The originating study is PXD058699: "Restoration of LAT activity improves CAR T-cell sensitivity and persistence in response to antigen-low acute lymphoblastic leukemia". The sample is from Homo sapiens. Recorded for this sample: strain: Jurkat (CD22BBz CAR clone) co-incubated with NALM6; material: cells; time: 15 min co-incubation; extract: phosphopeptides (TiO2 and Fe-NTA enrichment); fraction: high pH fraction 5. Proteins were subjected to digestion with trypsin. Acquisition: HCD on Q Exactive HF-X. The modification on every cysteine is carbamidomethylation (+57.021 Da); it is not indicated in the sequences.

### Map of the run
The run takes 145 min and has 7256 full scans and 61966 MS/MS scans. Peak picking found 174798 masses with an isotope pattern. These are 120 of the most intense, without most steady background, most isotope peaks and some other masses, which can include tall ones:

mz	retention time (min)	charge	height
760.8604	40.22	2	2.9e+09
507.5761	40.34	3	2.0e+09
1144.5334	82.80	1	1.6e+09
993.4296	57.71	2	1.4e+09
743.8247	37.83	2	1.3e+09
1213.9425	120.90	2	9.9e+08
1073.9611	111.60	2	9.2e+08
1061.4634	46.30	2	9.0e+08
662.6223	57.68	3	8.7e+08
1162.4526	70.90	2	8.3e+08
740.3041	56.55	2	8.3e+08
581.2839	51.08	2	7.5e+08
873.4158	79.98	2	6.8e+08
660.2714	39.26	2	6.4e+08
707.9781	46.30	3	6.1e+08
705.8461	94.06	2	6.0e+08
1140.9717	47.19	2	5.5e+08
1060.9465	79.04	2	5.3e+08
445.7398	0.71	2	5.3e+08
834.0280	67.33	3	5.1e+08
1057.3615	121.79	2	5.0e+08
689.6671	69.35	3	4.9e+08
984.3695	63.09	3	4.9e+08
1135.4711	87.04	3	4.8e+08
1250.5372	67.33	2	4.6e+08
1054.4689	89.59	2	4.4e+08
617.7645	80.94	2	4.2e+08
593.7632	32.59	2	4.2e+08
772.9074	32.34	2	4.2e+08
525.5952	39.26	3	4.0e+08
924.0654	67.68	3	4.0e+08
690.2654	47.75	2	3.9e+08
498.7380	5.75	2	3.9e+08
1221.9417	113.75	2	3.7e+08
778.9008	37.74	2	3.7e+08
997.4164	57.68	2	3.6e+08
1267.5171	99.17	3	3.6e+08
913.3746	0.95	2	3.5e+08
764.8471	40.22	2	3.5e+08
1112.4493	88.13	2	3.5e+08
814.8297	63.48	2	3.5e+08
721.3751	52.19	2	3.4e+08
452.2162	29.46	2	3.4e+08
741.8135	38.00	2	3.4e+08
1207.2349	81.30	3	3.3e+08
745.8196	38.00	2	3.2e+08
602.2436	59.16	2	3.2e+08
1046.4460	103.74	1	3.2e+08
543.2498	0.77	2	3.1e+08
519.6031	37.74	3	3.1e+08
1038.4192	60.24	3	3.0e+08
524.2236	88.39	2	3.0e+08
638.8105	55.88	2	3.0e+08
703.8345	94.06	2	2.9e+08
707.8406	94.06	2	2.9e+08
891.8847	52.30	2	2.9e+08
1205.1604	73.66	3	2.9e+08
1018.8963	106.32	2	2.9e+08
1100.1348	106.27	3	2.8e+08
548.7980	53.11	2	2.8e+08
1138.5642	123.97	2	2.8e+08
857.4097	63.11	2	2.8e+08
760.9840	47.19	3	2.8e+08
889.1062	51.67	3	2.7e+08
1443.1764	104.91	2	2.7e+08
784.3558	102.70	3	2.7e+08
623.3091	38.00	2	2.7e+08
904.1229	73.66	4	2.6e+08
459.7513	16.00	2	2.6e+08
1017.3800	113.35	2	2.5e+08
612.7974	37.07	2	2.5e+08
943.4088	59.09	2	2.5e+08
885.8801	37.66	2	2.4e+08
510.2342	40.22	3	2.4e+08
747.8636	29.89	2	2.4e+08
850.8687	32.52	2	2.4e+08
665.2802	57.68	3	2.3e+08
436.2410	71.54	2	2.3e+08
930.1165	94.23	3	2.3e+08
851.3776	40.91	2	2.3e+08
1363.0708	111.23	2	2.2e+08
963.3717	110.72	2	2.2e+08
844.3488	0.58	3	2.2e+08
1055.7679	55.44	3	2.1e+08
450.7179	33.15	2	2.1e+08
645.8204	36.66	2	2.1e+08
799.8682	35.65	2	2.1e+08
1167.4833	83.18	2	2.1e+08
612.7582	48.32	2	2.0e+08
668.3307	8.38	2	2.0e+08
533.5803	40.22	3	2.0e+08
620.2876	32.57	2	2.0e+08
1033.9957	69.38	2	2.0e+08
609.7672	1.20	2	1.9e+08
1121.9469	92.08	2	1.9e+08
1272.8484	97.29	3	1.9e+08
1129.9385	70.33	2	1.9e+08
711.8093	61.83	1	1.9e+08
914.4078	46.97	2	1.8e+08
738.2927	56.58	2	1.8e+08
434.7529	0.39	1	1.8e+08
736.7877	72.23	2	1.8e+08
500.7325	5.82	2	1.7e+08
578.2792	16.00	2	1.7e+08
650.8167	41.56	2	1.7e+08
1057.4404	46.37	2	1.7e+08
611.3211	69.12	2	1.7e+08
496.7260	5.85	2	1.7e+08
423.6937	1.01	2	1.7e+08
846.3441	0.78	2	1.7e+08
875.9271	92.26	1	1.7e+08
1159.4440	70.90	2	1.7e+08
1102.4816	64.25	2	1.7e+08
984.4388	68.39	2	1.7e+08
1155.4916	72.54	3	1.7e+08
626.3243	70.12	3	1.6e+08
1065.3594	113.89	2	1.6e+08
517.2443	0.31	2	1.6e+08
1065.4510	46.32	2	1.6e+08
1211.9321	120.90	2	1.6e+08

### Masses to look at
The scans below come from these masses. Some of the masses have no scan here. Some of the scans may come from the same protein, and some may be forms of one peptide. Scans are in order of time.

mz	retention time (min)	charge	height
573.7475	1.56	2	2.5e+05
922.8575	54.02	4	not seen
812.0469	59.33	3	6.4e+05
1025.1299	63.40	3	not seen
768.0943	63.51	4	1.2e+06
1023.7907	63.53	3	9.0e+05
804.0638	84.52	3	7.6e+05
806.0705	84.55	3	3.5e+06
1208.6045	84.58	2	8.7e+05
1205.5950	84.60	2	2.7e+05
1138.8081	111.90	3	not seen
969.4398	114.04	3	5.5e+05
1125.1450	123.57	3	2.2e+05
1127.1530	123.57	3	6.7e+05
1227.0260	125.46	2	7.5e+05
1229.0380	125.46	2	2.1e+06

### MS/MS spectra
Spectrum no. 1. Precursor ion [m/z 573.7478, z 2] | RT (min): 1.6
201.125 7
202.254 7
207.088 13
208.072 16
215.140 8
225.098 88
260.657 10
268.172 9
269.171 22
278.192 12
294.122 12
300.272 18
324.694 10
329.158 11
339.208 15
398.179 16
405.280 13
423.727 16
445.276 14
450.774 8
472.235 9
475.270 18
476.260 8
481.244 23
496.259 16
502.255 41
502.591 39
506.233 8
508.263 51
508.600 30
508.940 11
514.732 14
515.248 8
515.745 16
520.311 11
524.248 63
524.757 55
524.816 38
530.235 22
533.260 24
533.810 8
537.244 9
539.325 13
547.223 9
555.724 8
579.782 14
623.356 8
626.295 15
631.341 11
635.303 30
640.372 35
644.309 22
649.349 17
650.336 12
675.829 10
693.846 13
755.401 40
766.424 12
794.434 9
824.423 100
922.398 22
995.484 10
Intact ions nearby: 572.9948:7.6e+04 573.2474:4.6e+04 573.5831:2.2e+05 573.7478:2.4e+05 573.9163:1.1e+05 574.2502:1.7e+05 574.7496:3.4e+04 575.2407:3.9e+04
Proposed peptides:
1. SHS[+79.9663]DTSIASR[+6.0201]	99%
Peak assignments:
- 207.088: b2-H2O
- 225.098: b2
- 268.172: y2
- 294.122: b3-H3PO4
- 339.208: y3
- 481.244: y9-H3PO4++
- 524.757: precursor-H3PO4++
- 530.235: y9++
- 539.325: y5
- 640.372: y6
- 755.401: y7
- 824.423: y8-H3PO4
- 922.398: y8

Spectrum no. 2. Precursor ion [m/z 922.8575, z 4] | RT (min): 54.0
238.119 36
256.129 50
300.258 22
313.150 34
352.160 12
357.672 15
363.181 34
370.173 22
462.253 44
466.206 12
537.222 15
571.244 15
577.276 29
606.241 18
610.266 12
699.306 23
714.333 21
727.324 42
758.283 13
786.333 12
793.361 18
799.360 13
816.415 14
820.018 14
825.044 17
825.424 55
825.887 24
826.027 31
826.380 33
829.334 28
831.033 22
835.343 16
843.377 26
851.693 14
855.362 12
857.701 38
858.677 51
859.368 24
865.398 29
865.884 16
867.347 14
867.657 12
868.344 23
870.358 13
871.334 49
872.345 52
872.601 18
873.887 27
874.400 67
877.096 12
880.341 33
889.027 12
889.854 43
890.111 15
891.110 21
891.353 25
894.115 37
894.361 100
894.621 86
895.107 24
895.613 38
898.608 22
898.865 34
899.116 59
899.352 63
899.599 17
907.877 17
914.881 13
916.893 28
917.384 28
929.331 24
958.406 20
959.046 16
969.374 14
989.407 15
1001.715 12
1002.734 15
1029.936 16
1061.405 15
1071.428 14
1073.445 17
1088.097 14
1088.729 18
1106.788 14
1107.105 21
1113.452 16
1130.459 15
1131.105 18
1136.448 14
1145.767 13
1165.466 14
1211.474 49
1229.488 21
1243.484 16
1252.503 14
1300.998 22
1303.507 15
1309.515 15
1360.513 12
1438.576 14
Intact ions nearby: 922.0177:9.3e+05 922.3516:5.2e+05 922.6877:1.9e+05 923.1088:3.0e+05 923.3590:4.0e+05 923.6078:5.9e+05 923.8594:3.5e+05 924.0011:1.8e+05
Proposed peptides:
1. SPAGGGGSGASSTNGGLHYSEPESGCS[+79.9663]SDDEHDVGMR	35%
2. SPAGGGGSGASSTNGGLHYSEPESGCSS[+79.9663]DDEHDVGMR	30%
3. SPAGGGGSGASSTNGGLHYSEPES[+79.9663]GCSSDDEHDVGMR	20%
The fragments leave the site open.
Peak assignments under the best match:
- 238.119: b3-H2O
- 256.129: b3
- 313.150: b4
- 352.160: b5-H2O
- 357.672: y6++
- 363.181: y3
- 370.173: b5
- 462.253: y4
- 466.206: b7-H2O
- 537.222: y9++
- 571.244: b8
- 577.276: y5
- 610.266: b9-H2O
- 699.306: b10
- 714.333: y6
- 786.333: b11
- 799.360: b19-H2O++
- 843.377: y7
- 855.362: b12-H2O
- 867.657: y23+++
- 880.341: y16-H3PO4++
- 907.877: b21-NH3++
- 929.331: y16++
- 958.406: y8
- 1071.428: b14-NH3
- 1073.445: y9
- 1088.097: y31+++
- 1107.105: y32+++
- 1229.488: y11-H3PO4
- 1300.998: y23++

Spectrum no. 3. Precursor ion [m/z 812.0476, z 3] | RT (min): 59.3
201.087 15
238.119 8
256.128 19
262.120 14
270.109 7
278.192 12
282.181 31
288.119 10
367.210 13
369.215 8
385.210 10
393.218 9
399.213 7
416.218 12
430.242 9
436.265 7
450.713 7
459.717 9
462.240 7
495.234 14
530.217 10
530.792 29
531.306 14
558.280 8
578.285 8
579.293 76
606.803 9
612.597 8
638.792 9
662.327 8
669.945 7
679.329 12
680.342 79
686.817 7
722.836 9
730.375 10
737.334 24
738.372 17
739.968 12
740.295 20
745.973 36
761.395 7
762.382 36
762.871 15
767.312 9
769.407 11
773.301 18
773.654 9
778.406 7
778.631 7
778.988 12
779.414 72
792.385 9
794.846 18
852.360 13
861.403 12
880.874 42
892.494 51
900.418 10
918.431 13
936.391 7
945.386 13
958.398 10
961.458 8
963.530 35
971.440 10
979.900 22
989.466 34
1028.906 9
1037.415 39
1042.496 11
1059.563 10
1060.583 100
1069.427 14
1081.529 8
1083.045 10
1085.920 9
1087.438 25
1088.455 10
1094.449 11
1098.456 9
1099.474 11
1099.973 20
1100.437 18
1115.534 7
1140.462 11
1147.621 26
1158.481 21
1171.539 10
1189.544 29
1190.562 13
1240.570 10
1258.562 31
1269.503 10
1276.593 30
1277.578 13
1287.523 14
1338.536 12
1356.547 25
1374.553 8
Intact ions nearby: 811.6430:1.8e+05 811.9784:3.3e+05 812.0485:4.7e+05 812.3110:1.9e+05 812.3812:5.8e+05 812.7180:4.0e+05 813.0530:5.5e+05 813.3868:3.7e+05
Proposed peptides:
1. ELER[+6.0201]EES[+79.9663]GAAESPALVTPDSEK[+4.0251]	99%
Peak assignments:
- 201.087: int AE
- 238.119: int SPA-H2O
- 256.128: int SPA
- 270.109: int AES-H2O
- 282.181: int PAL
- 288.119: int AES
- 367.210: y3
- 369.215: int SPAL
- 459.717: b8-H3PO4++
- 495.234: b9-H3PO4++
- 530.792: y10++
- 579.293: y5
- 638.792: b12-H3PO4++
- 662.327: y6-H2O
- 680.342: y6
- 722.836: b14-H3PO4++
- 761.395: y7-H2O
- 762.382: y7-NH3
- 779.414: y7
- 792.385: b6
- 861.403: b7-H3PO4
- 892.494: y8
- 918.431: b8-H3PO4
- 963.530: y9
- 989.466: b9-H3PO4
- 1060.583: y10
- 1069.427: b9-H2O
- 1087.438: b9
- 1140.462: b10-H2O
- 1147.621: y11
- 1158.481: b10
- 1189.544: b11-H3PO4
- 1269.503: b11-H2O
- 1287.523: b11
- 1356.547: b12-H2O
- 1374.553: b12

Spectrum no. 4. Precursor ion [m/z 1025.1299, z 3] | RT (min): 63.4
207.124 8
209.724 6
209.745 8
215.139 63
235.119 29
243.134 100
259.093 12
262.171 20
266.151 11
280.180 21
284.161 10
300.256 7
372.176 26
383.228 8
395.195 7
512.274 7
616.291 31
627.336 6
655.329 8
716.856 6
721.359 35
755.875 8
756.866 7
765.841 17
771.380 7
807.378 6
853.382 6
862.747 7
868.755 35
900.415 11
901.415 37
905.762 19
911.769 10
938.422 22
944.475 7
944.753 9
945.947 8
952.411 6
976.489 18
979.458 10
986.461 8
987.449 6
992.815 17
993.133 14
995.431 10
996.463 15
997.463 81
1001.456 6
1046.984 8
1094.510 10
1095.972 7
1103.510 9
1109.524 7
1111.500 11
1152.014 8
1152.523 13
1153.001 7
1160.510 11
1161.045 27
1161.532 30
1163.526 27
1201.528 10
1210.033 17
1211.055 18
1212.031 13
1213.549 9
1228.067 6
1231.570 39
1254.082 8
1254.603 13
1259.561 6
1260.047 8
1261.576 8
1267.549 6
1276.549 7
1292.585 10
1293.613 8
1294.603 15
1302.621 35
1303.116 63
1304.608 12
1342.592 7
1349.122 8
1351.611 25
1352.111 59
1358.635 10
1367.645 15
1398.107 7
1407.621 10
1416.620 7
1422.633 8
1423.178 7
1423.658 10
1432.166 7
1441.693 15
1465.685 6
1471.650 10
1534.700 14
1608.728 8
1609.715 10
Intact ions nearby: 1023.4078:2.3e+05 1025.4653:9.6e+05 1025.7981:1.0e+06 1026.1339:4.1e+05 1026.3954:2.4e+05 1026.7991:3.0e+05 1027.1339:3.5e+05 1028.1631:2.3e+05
Proposed peptides:
1. IEEPSVVETTHQDS[+79.9663]PLPHPESTTSDEK[+4.0251]	99%
Peak assignments:
- 207.124: int PH-CO
- 215.139: a2
- 235.119: int PH
- 243.134: b2
- 259.093: int EE
- 262.171: y2-H2O
- 266.151: int PSV-H2O
- 280.180: y2
- 284.161: int PSV
- 372.176: b3
- 383.228: int PSVV
- 512.274: int PSVVE
- 616.291: y11++
- 627.336: a6
- 655.329: b6
- 721.359: y13++
- 755.875: y14-H3PO4++
- 900.415: y8
- 901.415: y24+++
- 945.947: y17-H3PO4++
- 979.458: y9-H2O
- 996.463: y18-H3PO4++
- 997.463: y9
- 1046.984: y19-H3PO4++
- 1095.972: y19++
- 1111.500: y20-H3PO4++
- 1152.014: b20++
- 1152.523: b20++ isotope
- 1160.510: y20++
- 1161.045: y21-H3PO4++
- 1201.528: y21-NH3++
- 1210.033: y21++
- 1231.570: y11
- 1254.082: y23-H3PO4++
- 1259.561: y22++
- 1302.621: y24-H3PO4++
- 1303.116: y24-H3PO4++ isotope
- 1342.592: y24-H2O++
- 1351.611: y24++
- 1352.111: y24++ isotope
- 1407.621: y25-NH3++
- 1465.685: b13
- 1471.650: y26-H2O++
- 1534.700: b14-H3PO4

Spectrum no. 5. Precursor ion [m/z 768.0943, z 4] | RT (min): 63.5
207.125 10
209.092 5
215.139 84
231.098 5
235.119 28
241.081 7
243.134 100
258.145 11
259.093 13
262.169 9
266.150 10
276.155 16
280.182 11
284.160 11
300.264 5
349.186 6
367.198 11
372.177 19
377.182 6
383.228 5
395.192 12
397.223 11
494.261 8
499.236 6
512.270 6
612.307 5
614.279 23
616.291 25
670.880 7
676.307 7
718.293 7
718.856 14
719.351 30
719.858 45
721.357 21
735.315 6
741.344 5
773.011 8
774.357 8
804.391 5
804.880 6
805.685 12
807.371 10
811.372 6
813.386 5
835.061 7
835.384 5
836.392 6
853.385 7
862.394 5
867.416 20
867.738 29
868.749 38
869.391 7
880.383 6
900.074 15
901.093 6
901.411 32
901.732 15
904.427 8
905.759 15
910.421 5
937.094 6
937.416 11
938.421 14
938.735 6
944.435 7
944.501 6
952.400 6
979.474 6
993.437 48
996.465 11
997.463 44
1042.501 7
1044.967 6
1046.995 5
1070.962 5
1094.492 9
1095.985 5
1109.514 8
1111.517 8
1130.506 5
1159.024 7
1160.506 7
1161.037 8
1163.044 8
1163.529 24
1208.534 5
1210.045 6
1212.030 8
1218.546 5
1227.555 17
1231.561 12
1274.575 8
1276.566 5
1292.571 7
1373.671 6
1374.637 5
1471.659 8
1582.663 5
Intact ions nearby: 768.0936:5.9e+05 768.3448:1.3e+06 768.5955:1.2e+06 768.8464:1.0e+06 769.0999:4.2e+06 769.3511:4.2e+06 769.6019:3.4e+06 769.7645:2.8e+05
Compared with scan 4, the neutral mass is about 4.02 Da lighter. Shared peaks include scan 4's b2 and b3. Moved by the same mass, divided by the ion's charge: that scan's y2 to 276.155, y9 to 993.437, y11 to 1227.555, y11++ to 614.279, y13++ to 719.351.
Proposed peptides:
1. IEEPSVVETTHQDS[+79.9663]PLPHPESTTSDEK	85%
Peak assignments:
- 215.139: a2
- 231.098: y4-NH3++
- 243.134: b2
- 258.145: y2-H2O
- 266.150: int PSV-H2O
- 276.155: y2
- 284.160: int PSV
- 372.177: b3
- 383.228: int PSVV
- 512.270: int PSVVE
- 614.279: y11++
- 719.351: y13++
- 719.858: y13++ isotope
- 805.685: y21+++
- 811.372: y15-H3PO4++
- 900.074: y24+++
- 993.437: y9
- 1044.967: y19-H3PO4++
- 1109.514: y20-H3PO4++
- 1130.506: y10
- 1159.024: y21-H3PO4++
- 1227.555: y11
- 1292.571: y23-NH3++

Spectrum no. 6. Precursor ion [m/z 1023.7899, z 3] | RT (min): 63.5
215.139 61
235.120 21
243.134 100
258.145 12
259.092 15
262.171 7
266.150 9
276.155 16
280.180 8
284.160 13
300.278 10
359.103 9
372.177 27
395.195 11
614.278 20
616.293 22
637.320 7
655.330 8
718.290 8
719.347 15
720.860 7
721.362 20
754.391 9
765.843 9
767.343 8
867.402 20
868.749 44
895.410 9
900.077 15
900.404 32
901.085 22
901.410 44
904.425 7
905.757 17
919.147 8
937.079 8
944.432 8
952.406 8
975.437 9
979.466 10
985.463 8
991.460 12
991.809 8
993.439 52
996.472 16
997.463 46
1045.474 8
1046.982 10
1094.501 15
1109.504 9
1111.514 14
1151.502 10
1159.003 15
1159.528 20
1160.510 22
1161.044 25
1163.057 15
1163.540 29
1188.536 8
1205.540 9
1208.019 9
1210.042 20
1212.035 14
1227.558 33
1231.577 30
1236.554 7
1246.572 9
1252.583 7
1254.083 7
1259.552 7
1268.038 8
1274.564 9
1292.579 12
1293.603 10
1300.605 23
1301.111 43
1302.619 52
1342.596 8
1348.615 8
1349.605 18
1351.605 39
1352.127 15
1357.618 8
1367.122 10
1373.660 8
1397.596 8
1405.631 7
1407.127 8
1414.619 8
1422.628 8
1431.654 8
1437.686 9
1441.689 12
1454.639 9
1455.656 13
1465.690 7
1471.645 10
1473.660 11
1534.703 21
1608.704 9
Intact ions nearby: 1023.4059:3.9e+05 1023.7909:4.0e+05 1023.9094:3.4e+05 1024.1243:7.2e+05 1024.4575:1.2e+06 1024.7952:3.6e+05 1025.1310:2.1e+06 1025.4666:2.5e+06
Same neutral mass as scan 5, in a different charge state and at about the same time. The peaks in common include that scan's b2, b3, y2, y9, y11, y11++ and y13++.
Proposed peptides:
1. IEEPSVVETTHQDS[+79.9663]PLPHPESTTSDEK	85%
Peak assignments:
- 215.139: a2
- 243.134: b2
- 258.145: y2-H2O
- 266.150: int PSV-H2O
- 276.155: y2
- 284.160: int PSV
- 372.177: b3
- 614.278: y11++
- 637.320: b6-H2O
- 655.330: b6
- 719.347: y13++
- 754.391: b7
- 767.343: y7
- 975.437: y9-H2O
- 993.439: y9
- 1109.504: y20-H3PO4++
- 1208.019: y21++
- 1227.558: y11
- 1300.605: y24-H3PO4++
- 1301.111: y24-H3PO4++ isotope
- 1348.615: b25-H3PO4++
- 1349.605: y24++
- 1397.596: b25++
- 1437.686: y13
- 1465.690: b13
- 1534.703: b14-H3PO4

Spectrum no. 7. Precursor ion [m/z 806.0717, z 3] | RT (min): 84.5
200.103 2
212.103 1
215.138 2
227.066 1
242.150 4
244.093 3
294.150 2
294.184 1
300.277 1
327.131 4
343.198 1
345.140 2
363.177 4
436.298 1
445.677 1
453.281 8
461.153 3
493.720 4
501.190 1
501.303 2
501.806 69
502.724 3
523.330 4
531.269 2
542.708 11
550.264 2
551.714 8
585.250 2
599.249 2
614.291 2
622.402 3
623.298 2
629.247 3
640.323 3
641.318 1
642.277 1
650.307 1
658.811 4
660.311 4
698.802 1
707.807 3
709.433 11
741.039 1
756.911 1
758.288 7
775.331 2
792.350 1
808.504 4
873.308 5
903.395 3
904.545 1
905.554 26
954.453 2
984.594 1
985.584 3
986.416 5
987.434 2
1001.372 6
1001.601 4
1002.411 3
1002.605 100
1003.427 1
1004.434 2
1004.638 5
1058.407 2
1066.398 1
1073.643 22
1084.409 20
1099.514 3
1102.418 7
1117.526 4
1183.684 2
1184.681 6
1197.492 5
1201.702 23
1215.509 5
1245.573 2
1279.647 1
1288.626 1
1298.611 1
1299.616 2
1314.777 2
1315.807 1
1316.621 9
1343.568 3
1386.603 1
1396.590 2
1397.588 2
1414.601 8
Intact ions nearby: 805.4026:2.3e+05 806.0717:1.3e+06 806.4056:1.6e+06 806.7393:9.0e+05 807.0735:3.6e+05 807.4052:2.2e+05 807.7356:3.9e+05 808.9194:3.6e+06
Proposed peptides:
1. GHVS[+79.9663]PAEDQTIQAPPVSVSALAR[+6.0201]	99%
Peak assignments:
- 200.103: int QA
- 215.138: int TI
- 242.150: int IQ
- 244.093: int DQ
- 294.184: int PPV
- 327.131: int DQT-H2O
- 343.198: int QTI
- 345.140: int DQT
- 363.177: b4-H3PO4
- 436.298: y4
- 453.281: y9++
- 461.153: b4
- 501.190: b9++
- 501.806: y10++
- 502.724: b10-H3PO4++
- 523.330: y5
- 531.269: b6-H3PO4
- 542.708: b10-H2O++
- 551.714: b10++
- 599.249: b11-H2O++
- 622.402: y6
- 623.298: b12-H3PO4++
- 629.247: b6
- 642.277: int PAEDQT
- 658.811: b13-H3PO4++
- 660.311: b7-H3PO4
- 698.802: b13-H2O++
- 707.807: b13++
- 709.433: y7
- 758.288: b7
- 775.331: b8-H3PO4
- 808.504: y8
- 873.308: b8
- 903.395: b9-H3PO4
- 905.554: y9
- 984.594: y10-H2O
- 985.584: y10-NH3
- 1001.372: b9
- 1002.605: y10
- 1004.434: b10-H3PO4
- 1073.643: y11
- 1084.409: b10-H2O
- 1102.418: b10
- 1117.526: b11-H3PO4
- 1183.684: y12-H2O
- 1184.681: y12-NH3
- 1197.492: b11-H2O
- 1201.702: y12
- 1215.509: b11
- 1314.777: y13
- 1316.621: b13-H3PO4
- 1343.568: b12
- 1386.603: a13
- 1396.590: b13-H2O
- 1397.588: b13-NH3
- 1414.601: b13

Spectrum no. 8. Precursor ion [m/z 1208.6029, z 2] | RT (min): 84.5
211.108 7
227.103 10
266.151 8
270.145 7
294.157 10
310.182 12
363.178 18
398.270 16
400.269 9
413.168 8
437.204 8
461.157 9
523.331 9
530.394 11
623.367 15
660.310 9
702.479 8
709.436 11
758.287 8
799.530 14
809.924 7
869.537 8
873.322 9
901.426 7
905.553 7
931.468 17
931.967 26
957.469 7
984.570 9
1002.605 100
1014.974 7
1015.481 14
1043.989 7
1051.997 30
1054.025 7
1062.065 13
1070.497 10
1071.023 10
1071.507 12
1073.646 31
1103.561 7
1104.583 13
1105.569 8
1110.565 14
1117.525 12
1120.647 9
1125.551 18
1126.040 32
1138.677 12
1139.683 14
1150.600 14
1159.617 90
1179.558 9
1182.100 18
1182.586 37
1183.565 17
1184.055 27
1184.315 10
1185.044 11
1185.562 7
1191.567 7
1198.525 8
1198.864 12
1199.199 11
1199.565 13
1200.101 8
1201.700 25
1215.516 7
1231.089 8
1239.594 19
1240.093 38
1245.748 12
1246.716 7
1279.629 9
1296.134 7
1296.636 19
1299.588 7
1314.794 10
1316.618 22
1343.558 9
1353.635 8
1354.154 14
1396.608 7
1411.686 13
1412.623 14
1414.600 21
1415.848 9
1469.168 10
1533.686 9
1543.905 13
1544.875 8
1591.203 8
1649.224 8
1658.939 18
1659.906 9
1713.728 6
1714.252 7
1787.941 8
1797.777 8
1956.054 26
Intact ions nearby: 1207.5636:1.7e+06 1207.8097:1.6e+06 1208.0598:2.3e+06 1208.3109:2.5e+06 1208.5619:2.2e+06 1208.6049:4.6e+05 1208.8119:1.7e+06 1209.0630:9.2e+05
Same neutral mass as scan 7, at another charge and at about the same time. Recurring here: scan 7's b13, y5, y7, y9, y10, y11, y12 and y13.
Proposed peptides:
1. GHVS[+79.9663]PAEDQTIQAPPVSVSALAR[+6.0201]	99%
Peak assignments:
- 266.151: int APP
- 294.157: b3
- 363.178: b4-H3PO4
- 413.168: int PAED
- 461.157: b4
- 523.331: y5
- 660.310: b7-H3PO4
- 709.436: y7
- 758.287: b7
- 873.322: b8
- 905.553: y9
- 1002.605: y10
- 1073.646: y11
- 1117.525: b11-H3PO4
- 1159.617: precursor-H3PO4++
- 1200.101: precursor-NH3++
- 1201.700: y12
- 1215.516: b11
- 1314.794: y13
- 1316.618: b13-H3PO4
- 1343.558: b12
- 1396.608: b13-H2O
- 1414.600: b13
- 1415.848: y14
- 1543.905: y15
- 1658.939: y16
- 1787.941: y17
- 1956.054: y19

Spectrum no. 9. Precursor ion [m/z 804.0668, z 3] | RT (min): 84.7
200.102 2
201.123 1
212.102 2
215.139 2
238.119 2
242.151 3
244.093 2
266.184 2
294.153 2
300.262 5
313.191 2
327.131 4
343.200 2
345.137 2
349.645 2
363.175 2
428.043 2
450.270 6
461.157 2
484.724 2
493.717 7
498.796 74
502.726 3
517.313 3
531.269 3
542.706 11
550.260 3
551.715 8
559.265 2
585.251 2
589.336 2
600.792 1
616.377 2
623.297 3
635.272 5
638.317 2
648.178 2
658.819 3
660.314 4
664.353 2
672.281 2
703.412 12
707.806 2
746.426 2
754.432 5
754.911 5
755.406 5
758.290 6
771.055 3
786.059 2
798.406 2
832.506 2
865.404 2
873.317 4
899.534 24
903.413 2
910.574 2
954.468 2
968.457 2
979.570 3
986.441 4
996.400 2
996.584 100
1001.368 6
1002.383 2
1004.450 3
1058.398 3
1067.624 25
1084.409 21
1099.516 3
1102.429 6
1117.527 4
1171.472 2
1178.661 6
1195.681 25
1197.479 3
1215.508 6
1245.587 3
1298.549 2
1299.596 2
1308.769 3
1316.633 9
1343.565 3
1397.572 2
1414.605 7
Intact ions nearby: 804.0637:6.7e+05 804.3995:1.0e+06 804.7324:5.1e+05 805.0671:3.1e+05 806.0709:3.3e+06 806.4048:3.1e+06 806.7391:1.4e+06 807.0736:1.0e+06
Compared with scan 8, the neutral mass is about 6.01 Da lighter. Recurring here: scan 8's b3, b4, b7, b8, b11, b12 and b13. Shifted by that mass: scan 8's y5 to 517.313, y7 to 703.412, y9 to 899.534, y10 to 996.584, y11 to 1067.624.
Proposed peptides:
1. GHVS[+79.9663]PAEDQTIQAPPVSVSALAR	99%
Peak assignments:
- 200.102: int QA
- 215.139: int TI
- 242.151: int IQ
- 244.093: int DQ
- 294.153: b3
- 343.200: y7-H2O++
- 363.175: b4-H3PO4
- 450.270: y9++
- 461.157: b4
- 498.796: y10++
- 502.726: b10-H3PO4++
- 517.313: y5
- 531.269: b6-H3PO4
- 542.706: b10-H2O++
- 551.715: b10++
- 559.265: b11-H3PO4++
- 589.336: y12-H2O++
- 616.377: y6
- 623.297: b12-H3PO4++
- 658.819: b13-H3PO4++
- 660.314: b7-H3PO4
- 672.281: b12++
- 703.412: y7
- 707.806: b13++
- 758.290: b7
- 873.317: b8
- 899.534: y9
- 996.584: y10
- 1001.368: b9
- 1004.450: b10-H3PO4
- 1067.624: y11
- 1084.409: b10-H2O
- 1102.429: b10
- 1117.527: b11-H3PO4
- 1178.661: y12-NH3
- 1195.681: y12
- 1215.508: b11
- 1245.587: b12-H3PO4
- 1308.769: y13
- 1316.633: b13-H3PO4
- 1343.565: b12
- 1397.572: b13-NH3
- 1414.605: b13

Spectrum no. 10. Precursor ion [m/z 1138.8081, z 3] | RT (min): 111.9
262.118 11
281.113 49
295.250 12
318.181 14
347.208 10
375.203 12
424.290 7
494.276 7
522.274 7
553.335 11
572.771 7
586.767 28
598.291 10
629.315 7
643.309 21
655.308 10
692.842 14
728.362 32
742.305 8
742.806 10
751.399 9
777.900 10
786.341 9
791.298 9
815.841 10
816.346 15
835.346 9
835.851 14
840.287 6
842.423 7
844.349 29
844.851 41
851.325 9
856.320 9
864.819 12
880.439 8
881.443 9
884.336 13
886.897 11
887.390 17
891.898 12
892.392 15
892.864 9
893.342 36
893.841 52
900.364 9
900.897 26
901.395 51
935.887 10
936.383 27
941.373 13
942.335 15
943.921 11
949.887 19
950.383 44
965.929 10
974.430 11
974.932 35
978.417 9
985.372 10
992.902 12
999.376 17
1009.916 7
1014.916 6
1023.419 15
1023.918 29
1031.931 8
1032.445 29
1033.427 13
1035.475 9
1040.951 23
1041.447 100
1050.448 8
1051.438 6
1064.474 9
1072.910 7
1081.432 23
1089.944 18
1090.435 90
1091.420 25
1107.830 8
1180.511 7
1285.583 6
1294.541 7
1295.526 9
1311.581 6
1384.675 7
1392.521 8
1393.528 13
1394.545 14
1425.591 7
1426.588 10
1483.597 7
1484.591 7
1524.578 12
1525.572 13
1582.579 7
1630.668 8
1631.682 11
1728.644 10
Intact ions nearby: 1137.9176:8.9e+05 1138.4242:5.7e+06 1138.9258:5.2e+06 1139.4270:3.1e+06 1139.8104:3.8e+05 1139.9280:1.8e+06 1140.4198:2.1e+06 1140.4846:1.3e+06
Proposed peptides:
1. LANR[+6.0201]HNQGDSDDDVEETHPM[+15.9949]DGNDSDYDPK[+6.0201]	25%
Peak assignments:
- 347.208: y3-H2O
- 643.309: y5
- 880.439: b8-NH3
- 892.392: b16-H2O++
- 892.864: b16-NH3++
- 901.395: b16++
- 936.383: y16++
- 1311.581: b12-H2O
- 1426.588: b13-H2O

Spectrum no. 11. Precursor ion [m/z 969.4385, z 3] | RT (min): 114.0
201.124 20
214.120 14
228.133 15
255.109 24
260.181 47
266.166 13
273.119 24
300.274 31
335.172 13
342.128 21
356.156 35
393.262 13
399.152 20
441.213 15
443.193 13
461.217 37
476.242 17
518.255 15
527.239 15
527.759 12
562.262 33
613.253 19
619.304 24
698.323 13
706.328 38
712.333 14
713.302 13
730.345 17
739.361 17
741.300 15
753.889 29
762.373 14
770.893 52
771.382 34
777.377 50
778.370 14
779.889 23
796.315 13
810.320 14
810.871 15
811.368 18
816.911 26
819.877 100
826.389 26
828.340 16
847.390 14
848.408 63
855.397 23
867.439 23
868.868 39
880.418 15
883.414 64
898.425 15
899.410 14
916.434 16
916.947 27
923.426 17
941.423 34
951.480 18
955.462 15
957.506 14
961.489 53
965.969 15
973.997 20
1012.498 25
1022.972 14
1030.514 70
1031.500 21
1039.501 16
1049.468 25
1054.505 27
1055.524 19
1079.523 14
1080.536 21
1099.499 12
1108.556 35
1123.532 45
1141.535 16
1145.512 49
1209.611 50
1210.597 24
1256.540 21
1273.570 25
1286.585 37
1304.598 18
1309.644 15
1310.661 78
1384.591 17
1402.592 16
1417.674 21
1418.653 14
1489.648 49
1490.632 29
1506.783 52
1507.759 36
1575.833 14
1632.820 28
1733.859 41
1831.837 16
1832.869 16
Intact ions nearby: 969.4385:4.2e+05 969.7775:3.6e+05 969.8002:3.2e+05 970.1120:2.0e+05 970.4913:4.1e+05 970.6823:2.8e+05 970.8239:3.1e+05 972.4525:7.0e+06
Proposed peptides:
1. R[+6.0201]PS[+79.9663]EGQSLISYLSEQDFGSCADLEK[+4.0251]	90%
Peak assignments:
- 255.109: int GQS-H2O
- 260.181: b2
- 273.119: int GQS
- 393.262: y3
- 527.759: b9++
- 562.262: b10-H2O++
- 613.253: b5
- 730.345: b7-H3PO4
- 739.361: y6
- 741.300: b6
- 810.320: b7-H2O
- 826.389: y7
- 828.340: b7
- 883.414: y8
- 923.426: b8-H2O
- 941.423: b8
- 1031.500: y18-NH3++
- 1054.505: b9
- 1123.532: b10-H2O
- 1141.535: b10
- 1145.512: y10
- 1256.540: y11-NH3
- 1273.570: y11
- 1286.585: b11-H2O
- 1304.598: b11
- 1384.591: y12-H2O
- 1402.592: y12
- 1417.674: b12
- 1489.648: y13

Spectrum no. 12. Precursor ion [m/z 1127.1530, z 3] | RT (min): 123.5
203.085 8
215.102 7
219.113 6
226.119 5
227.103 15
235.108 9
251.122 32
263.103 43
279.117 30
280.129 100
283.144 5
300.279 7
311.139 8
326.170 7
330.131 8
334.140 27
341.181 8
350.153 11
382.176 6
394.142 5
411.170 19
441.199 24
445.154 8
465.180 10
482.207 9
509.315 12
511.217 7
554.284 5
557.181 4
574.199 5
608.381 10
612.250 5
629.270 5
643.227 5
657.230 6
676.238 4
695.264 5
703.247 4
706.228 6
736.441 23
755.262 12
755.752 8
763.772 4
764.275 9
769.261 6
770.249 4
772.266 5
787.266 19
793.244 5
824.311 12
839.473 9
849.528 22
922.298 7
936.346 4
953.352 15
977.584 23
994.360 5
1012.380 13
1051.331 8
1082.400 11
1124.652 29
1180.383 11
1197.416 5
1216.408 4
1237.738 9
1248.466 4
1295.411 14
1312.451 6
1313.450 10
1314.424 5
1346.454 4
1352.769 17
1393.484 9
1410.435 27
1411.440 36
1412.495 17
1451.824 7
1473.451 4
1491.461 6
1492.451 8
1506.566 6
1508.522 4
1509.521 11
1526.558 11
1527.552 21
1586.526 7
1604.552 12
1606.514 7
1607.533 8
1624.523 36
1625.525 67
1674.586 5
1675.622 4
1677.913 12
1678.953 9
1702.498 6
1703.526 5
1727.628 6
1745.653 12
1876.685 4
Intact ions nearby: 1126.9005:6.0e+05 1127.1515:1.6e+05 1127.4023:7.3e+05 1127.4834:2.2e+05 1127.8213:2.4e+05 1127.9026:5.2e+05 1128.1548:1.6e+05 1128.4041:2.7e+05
Proposed peptides:
1. T[+79.9663]SDDGGDS[+79.9663]PEHDTDIPEVDLFQLQVNTLR[+6.0201]	40%
2. TS[+79.9663]DDGGDS[+79.9663]PEHDTDIPEVDLFQLQVNTLR[+6.0201]	30%
3. T[+79.9663]S[+79.9663]DDGGDSPEHDTDIPEVDLFQLQVNTLR[+6.0201]	5%
4. TSDDGGDS[+79.9663]PEHDT[+79.9663]DIPEVDLFQLQVNTLR[+6.0201]	5%
The fragments leave the site open.
Peak assignments under the best match:
- 509.315: y4
- 608.381: y5
- 736.441: y6
- 839.473: y14++
- 849.528: y7
- 977.584: y8
- 1124.652: y9
- 1237.738: y10
- 1352.769: y11
- 1451.824: y12
- 1491.461: b14-H3PO4
- 1604.552: b15-H3PO4
- 1677.913: y14
- 1702.498: b15

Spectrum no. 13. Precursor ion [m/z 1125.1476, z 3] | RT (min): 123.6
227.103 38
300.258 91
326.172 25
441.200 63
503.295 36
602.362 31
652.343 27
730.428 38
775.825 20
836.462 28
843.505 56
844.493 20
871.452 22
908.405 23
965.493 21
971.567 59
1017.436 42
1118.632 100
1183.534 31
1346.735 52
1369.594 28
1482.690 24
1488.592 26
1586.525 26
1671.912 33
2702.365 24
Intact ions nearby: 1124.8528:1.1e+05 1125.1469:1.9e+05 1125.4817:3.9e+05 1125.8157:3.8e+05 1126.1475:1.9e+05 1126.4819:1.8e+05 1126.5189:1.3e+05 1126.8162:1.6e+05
Proposed peptides:
1. TS[+79.9663]DDGGDS[+79.9663]PEHDTDIPEVDLFQLQVNTLR	40%
2. T[+79.9663]SDDGGDS[+79.9663]PEHDTDIPEVDLFQLQVNTLR	20%
3. TSDDGGDS[+79.9663]PEHDT[+79.9663]DIPEVDLFQLQVNTLR	15%
The fragments leave the site open.
Peak assignments under the best match:
- 227.103: int PE
- 326.172: int DIP
- 441.200: int PEVD
- 503.295: y4
- 602.362: y5
- 730.428: y6
- 836.462: y14++
- 843.505: y7
- 971.567: y8
- 1118.632: y9
- 1346.735: y11
- 1671.912: y14

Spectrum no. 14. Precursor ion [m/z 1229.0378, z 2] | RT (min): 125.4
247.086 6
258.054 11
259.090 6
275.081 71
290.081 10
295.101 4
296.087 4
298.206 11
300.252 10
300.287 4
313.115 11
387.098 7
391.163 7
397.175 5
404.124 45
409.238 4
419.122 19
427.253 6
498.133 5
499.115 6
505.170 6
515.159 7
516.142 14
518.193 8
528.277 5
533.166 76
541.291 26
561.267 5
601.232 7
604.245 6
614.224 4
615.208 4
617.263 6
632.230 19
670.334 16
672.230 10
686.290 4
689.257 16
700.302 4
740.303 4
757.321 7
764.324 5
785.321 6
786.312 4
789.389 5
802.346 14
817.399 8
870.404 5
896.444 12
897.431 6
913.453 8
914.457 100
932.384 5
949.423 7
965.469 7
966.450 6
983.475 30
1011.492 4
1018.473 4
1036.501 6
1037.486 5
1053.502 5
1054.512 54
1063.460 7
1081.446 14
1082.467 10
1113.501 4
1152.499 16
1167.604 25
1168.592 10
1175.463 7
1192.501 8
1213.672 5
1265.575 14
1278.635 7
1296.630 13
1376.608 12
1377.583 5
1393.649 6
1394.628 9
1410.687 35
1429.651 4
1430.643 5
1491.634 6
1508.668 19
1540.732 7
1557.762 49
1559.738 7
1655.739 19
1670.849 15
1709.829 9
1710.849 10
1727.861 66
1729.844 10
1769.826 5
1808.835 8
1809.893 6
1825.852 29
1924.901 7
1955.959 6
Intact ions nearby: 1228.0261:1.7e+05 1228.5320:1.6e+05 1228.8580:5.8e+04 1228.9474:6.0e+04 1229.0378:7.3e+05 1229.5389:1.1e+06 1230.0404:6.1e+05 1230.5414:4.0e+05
Proposed peptides:
1. NCEEVGLFNELAS[+79.9663]PFENEFK[+4.0251]	99%
Peak assignments:
- 247.086: a2
- 258.054: b2-NH3
- 275.081: b2
- 290.081: int CE
- 298.206: y2
- 387.098: b3-NH3
- 391.163: int FNE
- 404.124: b3
- 409.238: y3-H2O
- 419.122: int CEE
- 427.253: y3
- 505.170: a4
- 515.159: b4-H2O
- 516.142: b4-NH3
- 518.193: int CEEV
- 533.166: b4
- 541.291: y4
- 614.224: b5-H2O
- 615.208: b5-NH3
- 632.230: b5
- 670.334: y5
- 672.230: b6-NH3
- 689.257: b6
- 764.324: int PFENEF
- 785.321: b7-NH3
- 802.346: b7
- 817.399: y6
- 896.444: y7-H2O
- 897.431: y7-NH3
- 914.457: y7
- 932.384: b8-NH3
- 949.423: b8
- 983.475: y8-H3PO4
- 1018.473: y17-H2O++
- 1054.512: y9-H3PO4
- 1063.460: b9
- 1081.446: y8
- 1152.499: y9
- 1167.604: y10-H3PO4
- 1175.463: b10-NH3
- 1192.501: b10
- 1265.575: y10
- 1296.630: y11-H3PO4
- 1376.608: b12
- 1377.583: y11-NH3
- 1394.628: y11
- 1410.687: y12-H3PO4
- 1491.634: y12-NH3
- 1508.668: y12
- 1557.762: y13-H3PO4
- 1655.739: y13
- 1670.849: y14-H3PO4
- 1727.861: y15-H3PO4
- 1808.835: y15-NH3
- 1825.852: y15
- 1924.901: y16
- 1955.959: y17-H3PO4

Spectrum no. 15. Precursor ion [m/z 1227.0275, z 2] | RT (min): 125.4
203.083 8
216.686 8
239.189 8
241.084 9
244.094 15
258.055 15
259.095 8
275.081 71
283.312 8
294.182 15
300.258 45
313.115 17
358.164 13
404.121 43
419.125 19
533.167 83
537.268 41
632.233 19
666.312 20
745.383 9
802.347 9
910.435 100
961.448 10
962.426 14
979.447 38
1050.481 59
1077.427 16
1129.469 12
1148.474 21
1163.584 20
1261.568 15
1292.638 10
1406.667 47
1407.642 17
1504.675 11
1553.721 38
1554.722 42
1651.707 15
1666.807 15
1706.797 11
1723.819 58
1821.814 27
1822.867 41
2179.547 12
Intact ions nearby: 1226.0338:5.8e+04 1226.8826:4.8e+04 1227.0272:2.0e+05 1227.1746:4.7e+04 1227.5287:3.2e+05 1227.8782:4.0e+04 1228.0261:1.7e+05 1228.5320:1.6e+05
Against scan 14, the neutral mass is about 4.02 Da lighter. Recurring here: scan 14's b2, b3, b4, b5 and b7. Moved by the same mass: that scan's y2 to 294.182, y4 to 537.268, y5 to 666.312, y7 to 910.435, y8 to 1077.427.
Proposed peptides:
1. NCEEVGLFNELAS[+79.9663]PFENEFK	99%
Peak assignments:
- 241.084: int EE-H2O
- 244.094: int NE
- 258.055: b2-NH3
- 259.095: int EE
- 275.081: b2
- 294.182: y2
- 358.164: int EEV
- 404.121: b3
- 419.125: int CEE
- 533.167: b4
- 537.268: y4
- 632.233: b5
- 666.312: y5
- 802.347: b7
- 910.435: y7
- 979.447: y8-H3PO4
- 1050.481: y9-H3PO4
- 1077.427: y8
- 1148.474: y9
- 1163.584: y10-H3PO4
- 1261.568: y10
- 1406.667: y12-H3PO4
- 1553.721: y13-H3PO4
- 1554.722: y13-H3PO4 isotope
- 1651.707: y13
- 1666.807: y14-H3PO4
- 1723.819: y15-H3PO4
- 1821.814: y15

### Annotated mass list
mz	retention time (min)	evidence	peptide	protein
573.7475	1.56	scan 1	SHS[+79.9663]DTSIASR[+6.0201]	RUBCN
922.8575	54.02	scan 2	SPAGGGGSGASSTNGGLHYSEPESGCS[+79.9663]SDDEHDVGMR (site uncertain)	RCOR3 (or a close relative)
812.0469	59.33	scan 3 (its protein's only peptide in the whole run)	ELER[+6.0201]EES[+79.9663]GAAESPALVTPDSEK[+4.0251]	KTI12 (rests on one peptide)
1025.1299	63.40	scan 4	IEEPSVVETTHQDS[+79.9663]PLPHPESTTSDEK[+4.0251]	ATF2
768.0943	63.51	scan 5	IEEPSVVETTHQDS[+79.9663]PLPHPESTTSDEK	ATF2
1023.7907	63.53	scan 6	IEEPSVVETTHQDS[+79.9663]PLPHPESTTSDEK	ATF2
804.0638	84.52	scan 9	GHVS[+79.9663]PAEDQTIQAPPVSVSALAR	RUBCN
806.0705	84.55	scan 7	GHVS[+79.9663]PAEDQTIQAPPVSVSALAR[+6.0201]	RUBCN
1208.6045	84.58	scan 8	GHVS[+79.9663]PAEDQTIQAPPVSVSALAR[+6.0201]	RUBCN
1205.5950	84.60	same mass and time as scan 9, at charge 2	GHVS[+79.9663]PAEDQTIQAPPVSVSALAR	RUBCN
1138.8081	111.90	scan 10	LANR[+6.0201]HNQGDSDDDVEETHPM[+15.9949]DGNDSDYDPK[+6.0201] (only a guess)	RCOR3 (or a close relative), if the peptide is right
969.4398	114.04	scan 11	R[+6.0201]PS[+79.9663]EGQSLISYLSEQDFGSCADLEK[+4.0251]	RUBCN
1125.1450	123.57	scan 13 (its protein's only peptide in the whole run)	TS[+79.9663]DDGGDS[+79.9663]PEHDTDIPEVDLFQLQVNTLR (only a guess)	SAP30L, if the peptide is right (rests on one peptide)
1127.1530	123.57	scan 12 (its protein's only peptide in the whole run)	T[+79.9663]SDDGGDS[+79.9663]PEHDTDIPEVDLFQLQVNTLR[+6.0201] (site uncertain)	SAP30L (rests on one peptide)
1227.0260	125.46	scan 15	NCEEVGLFNELAS[+79.9663]PFENEFK	ATF2
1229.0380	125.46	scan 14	NCEEVGLFNELAS[+79.9663]PFENEFK[+4.0251]	ATF2

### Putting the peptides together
- Scans 1, 7, 8, 9 and 11: 3 peptides of Run domain Beclin-1-interacting and cysteine-rich domain-containing protein (RUBCN, Q92622). These scans cover residues 263-285, 408-417 and 467-491 of its 972 residues.
- Scans 4, 5, 6, 14 and 15: 2 peptides of Cyclic AMP-dependent transcription factor ATF-2 (ATF2, P15336). These scans cover residues 78-97 and 123-149 of its 505 residues.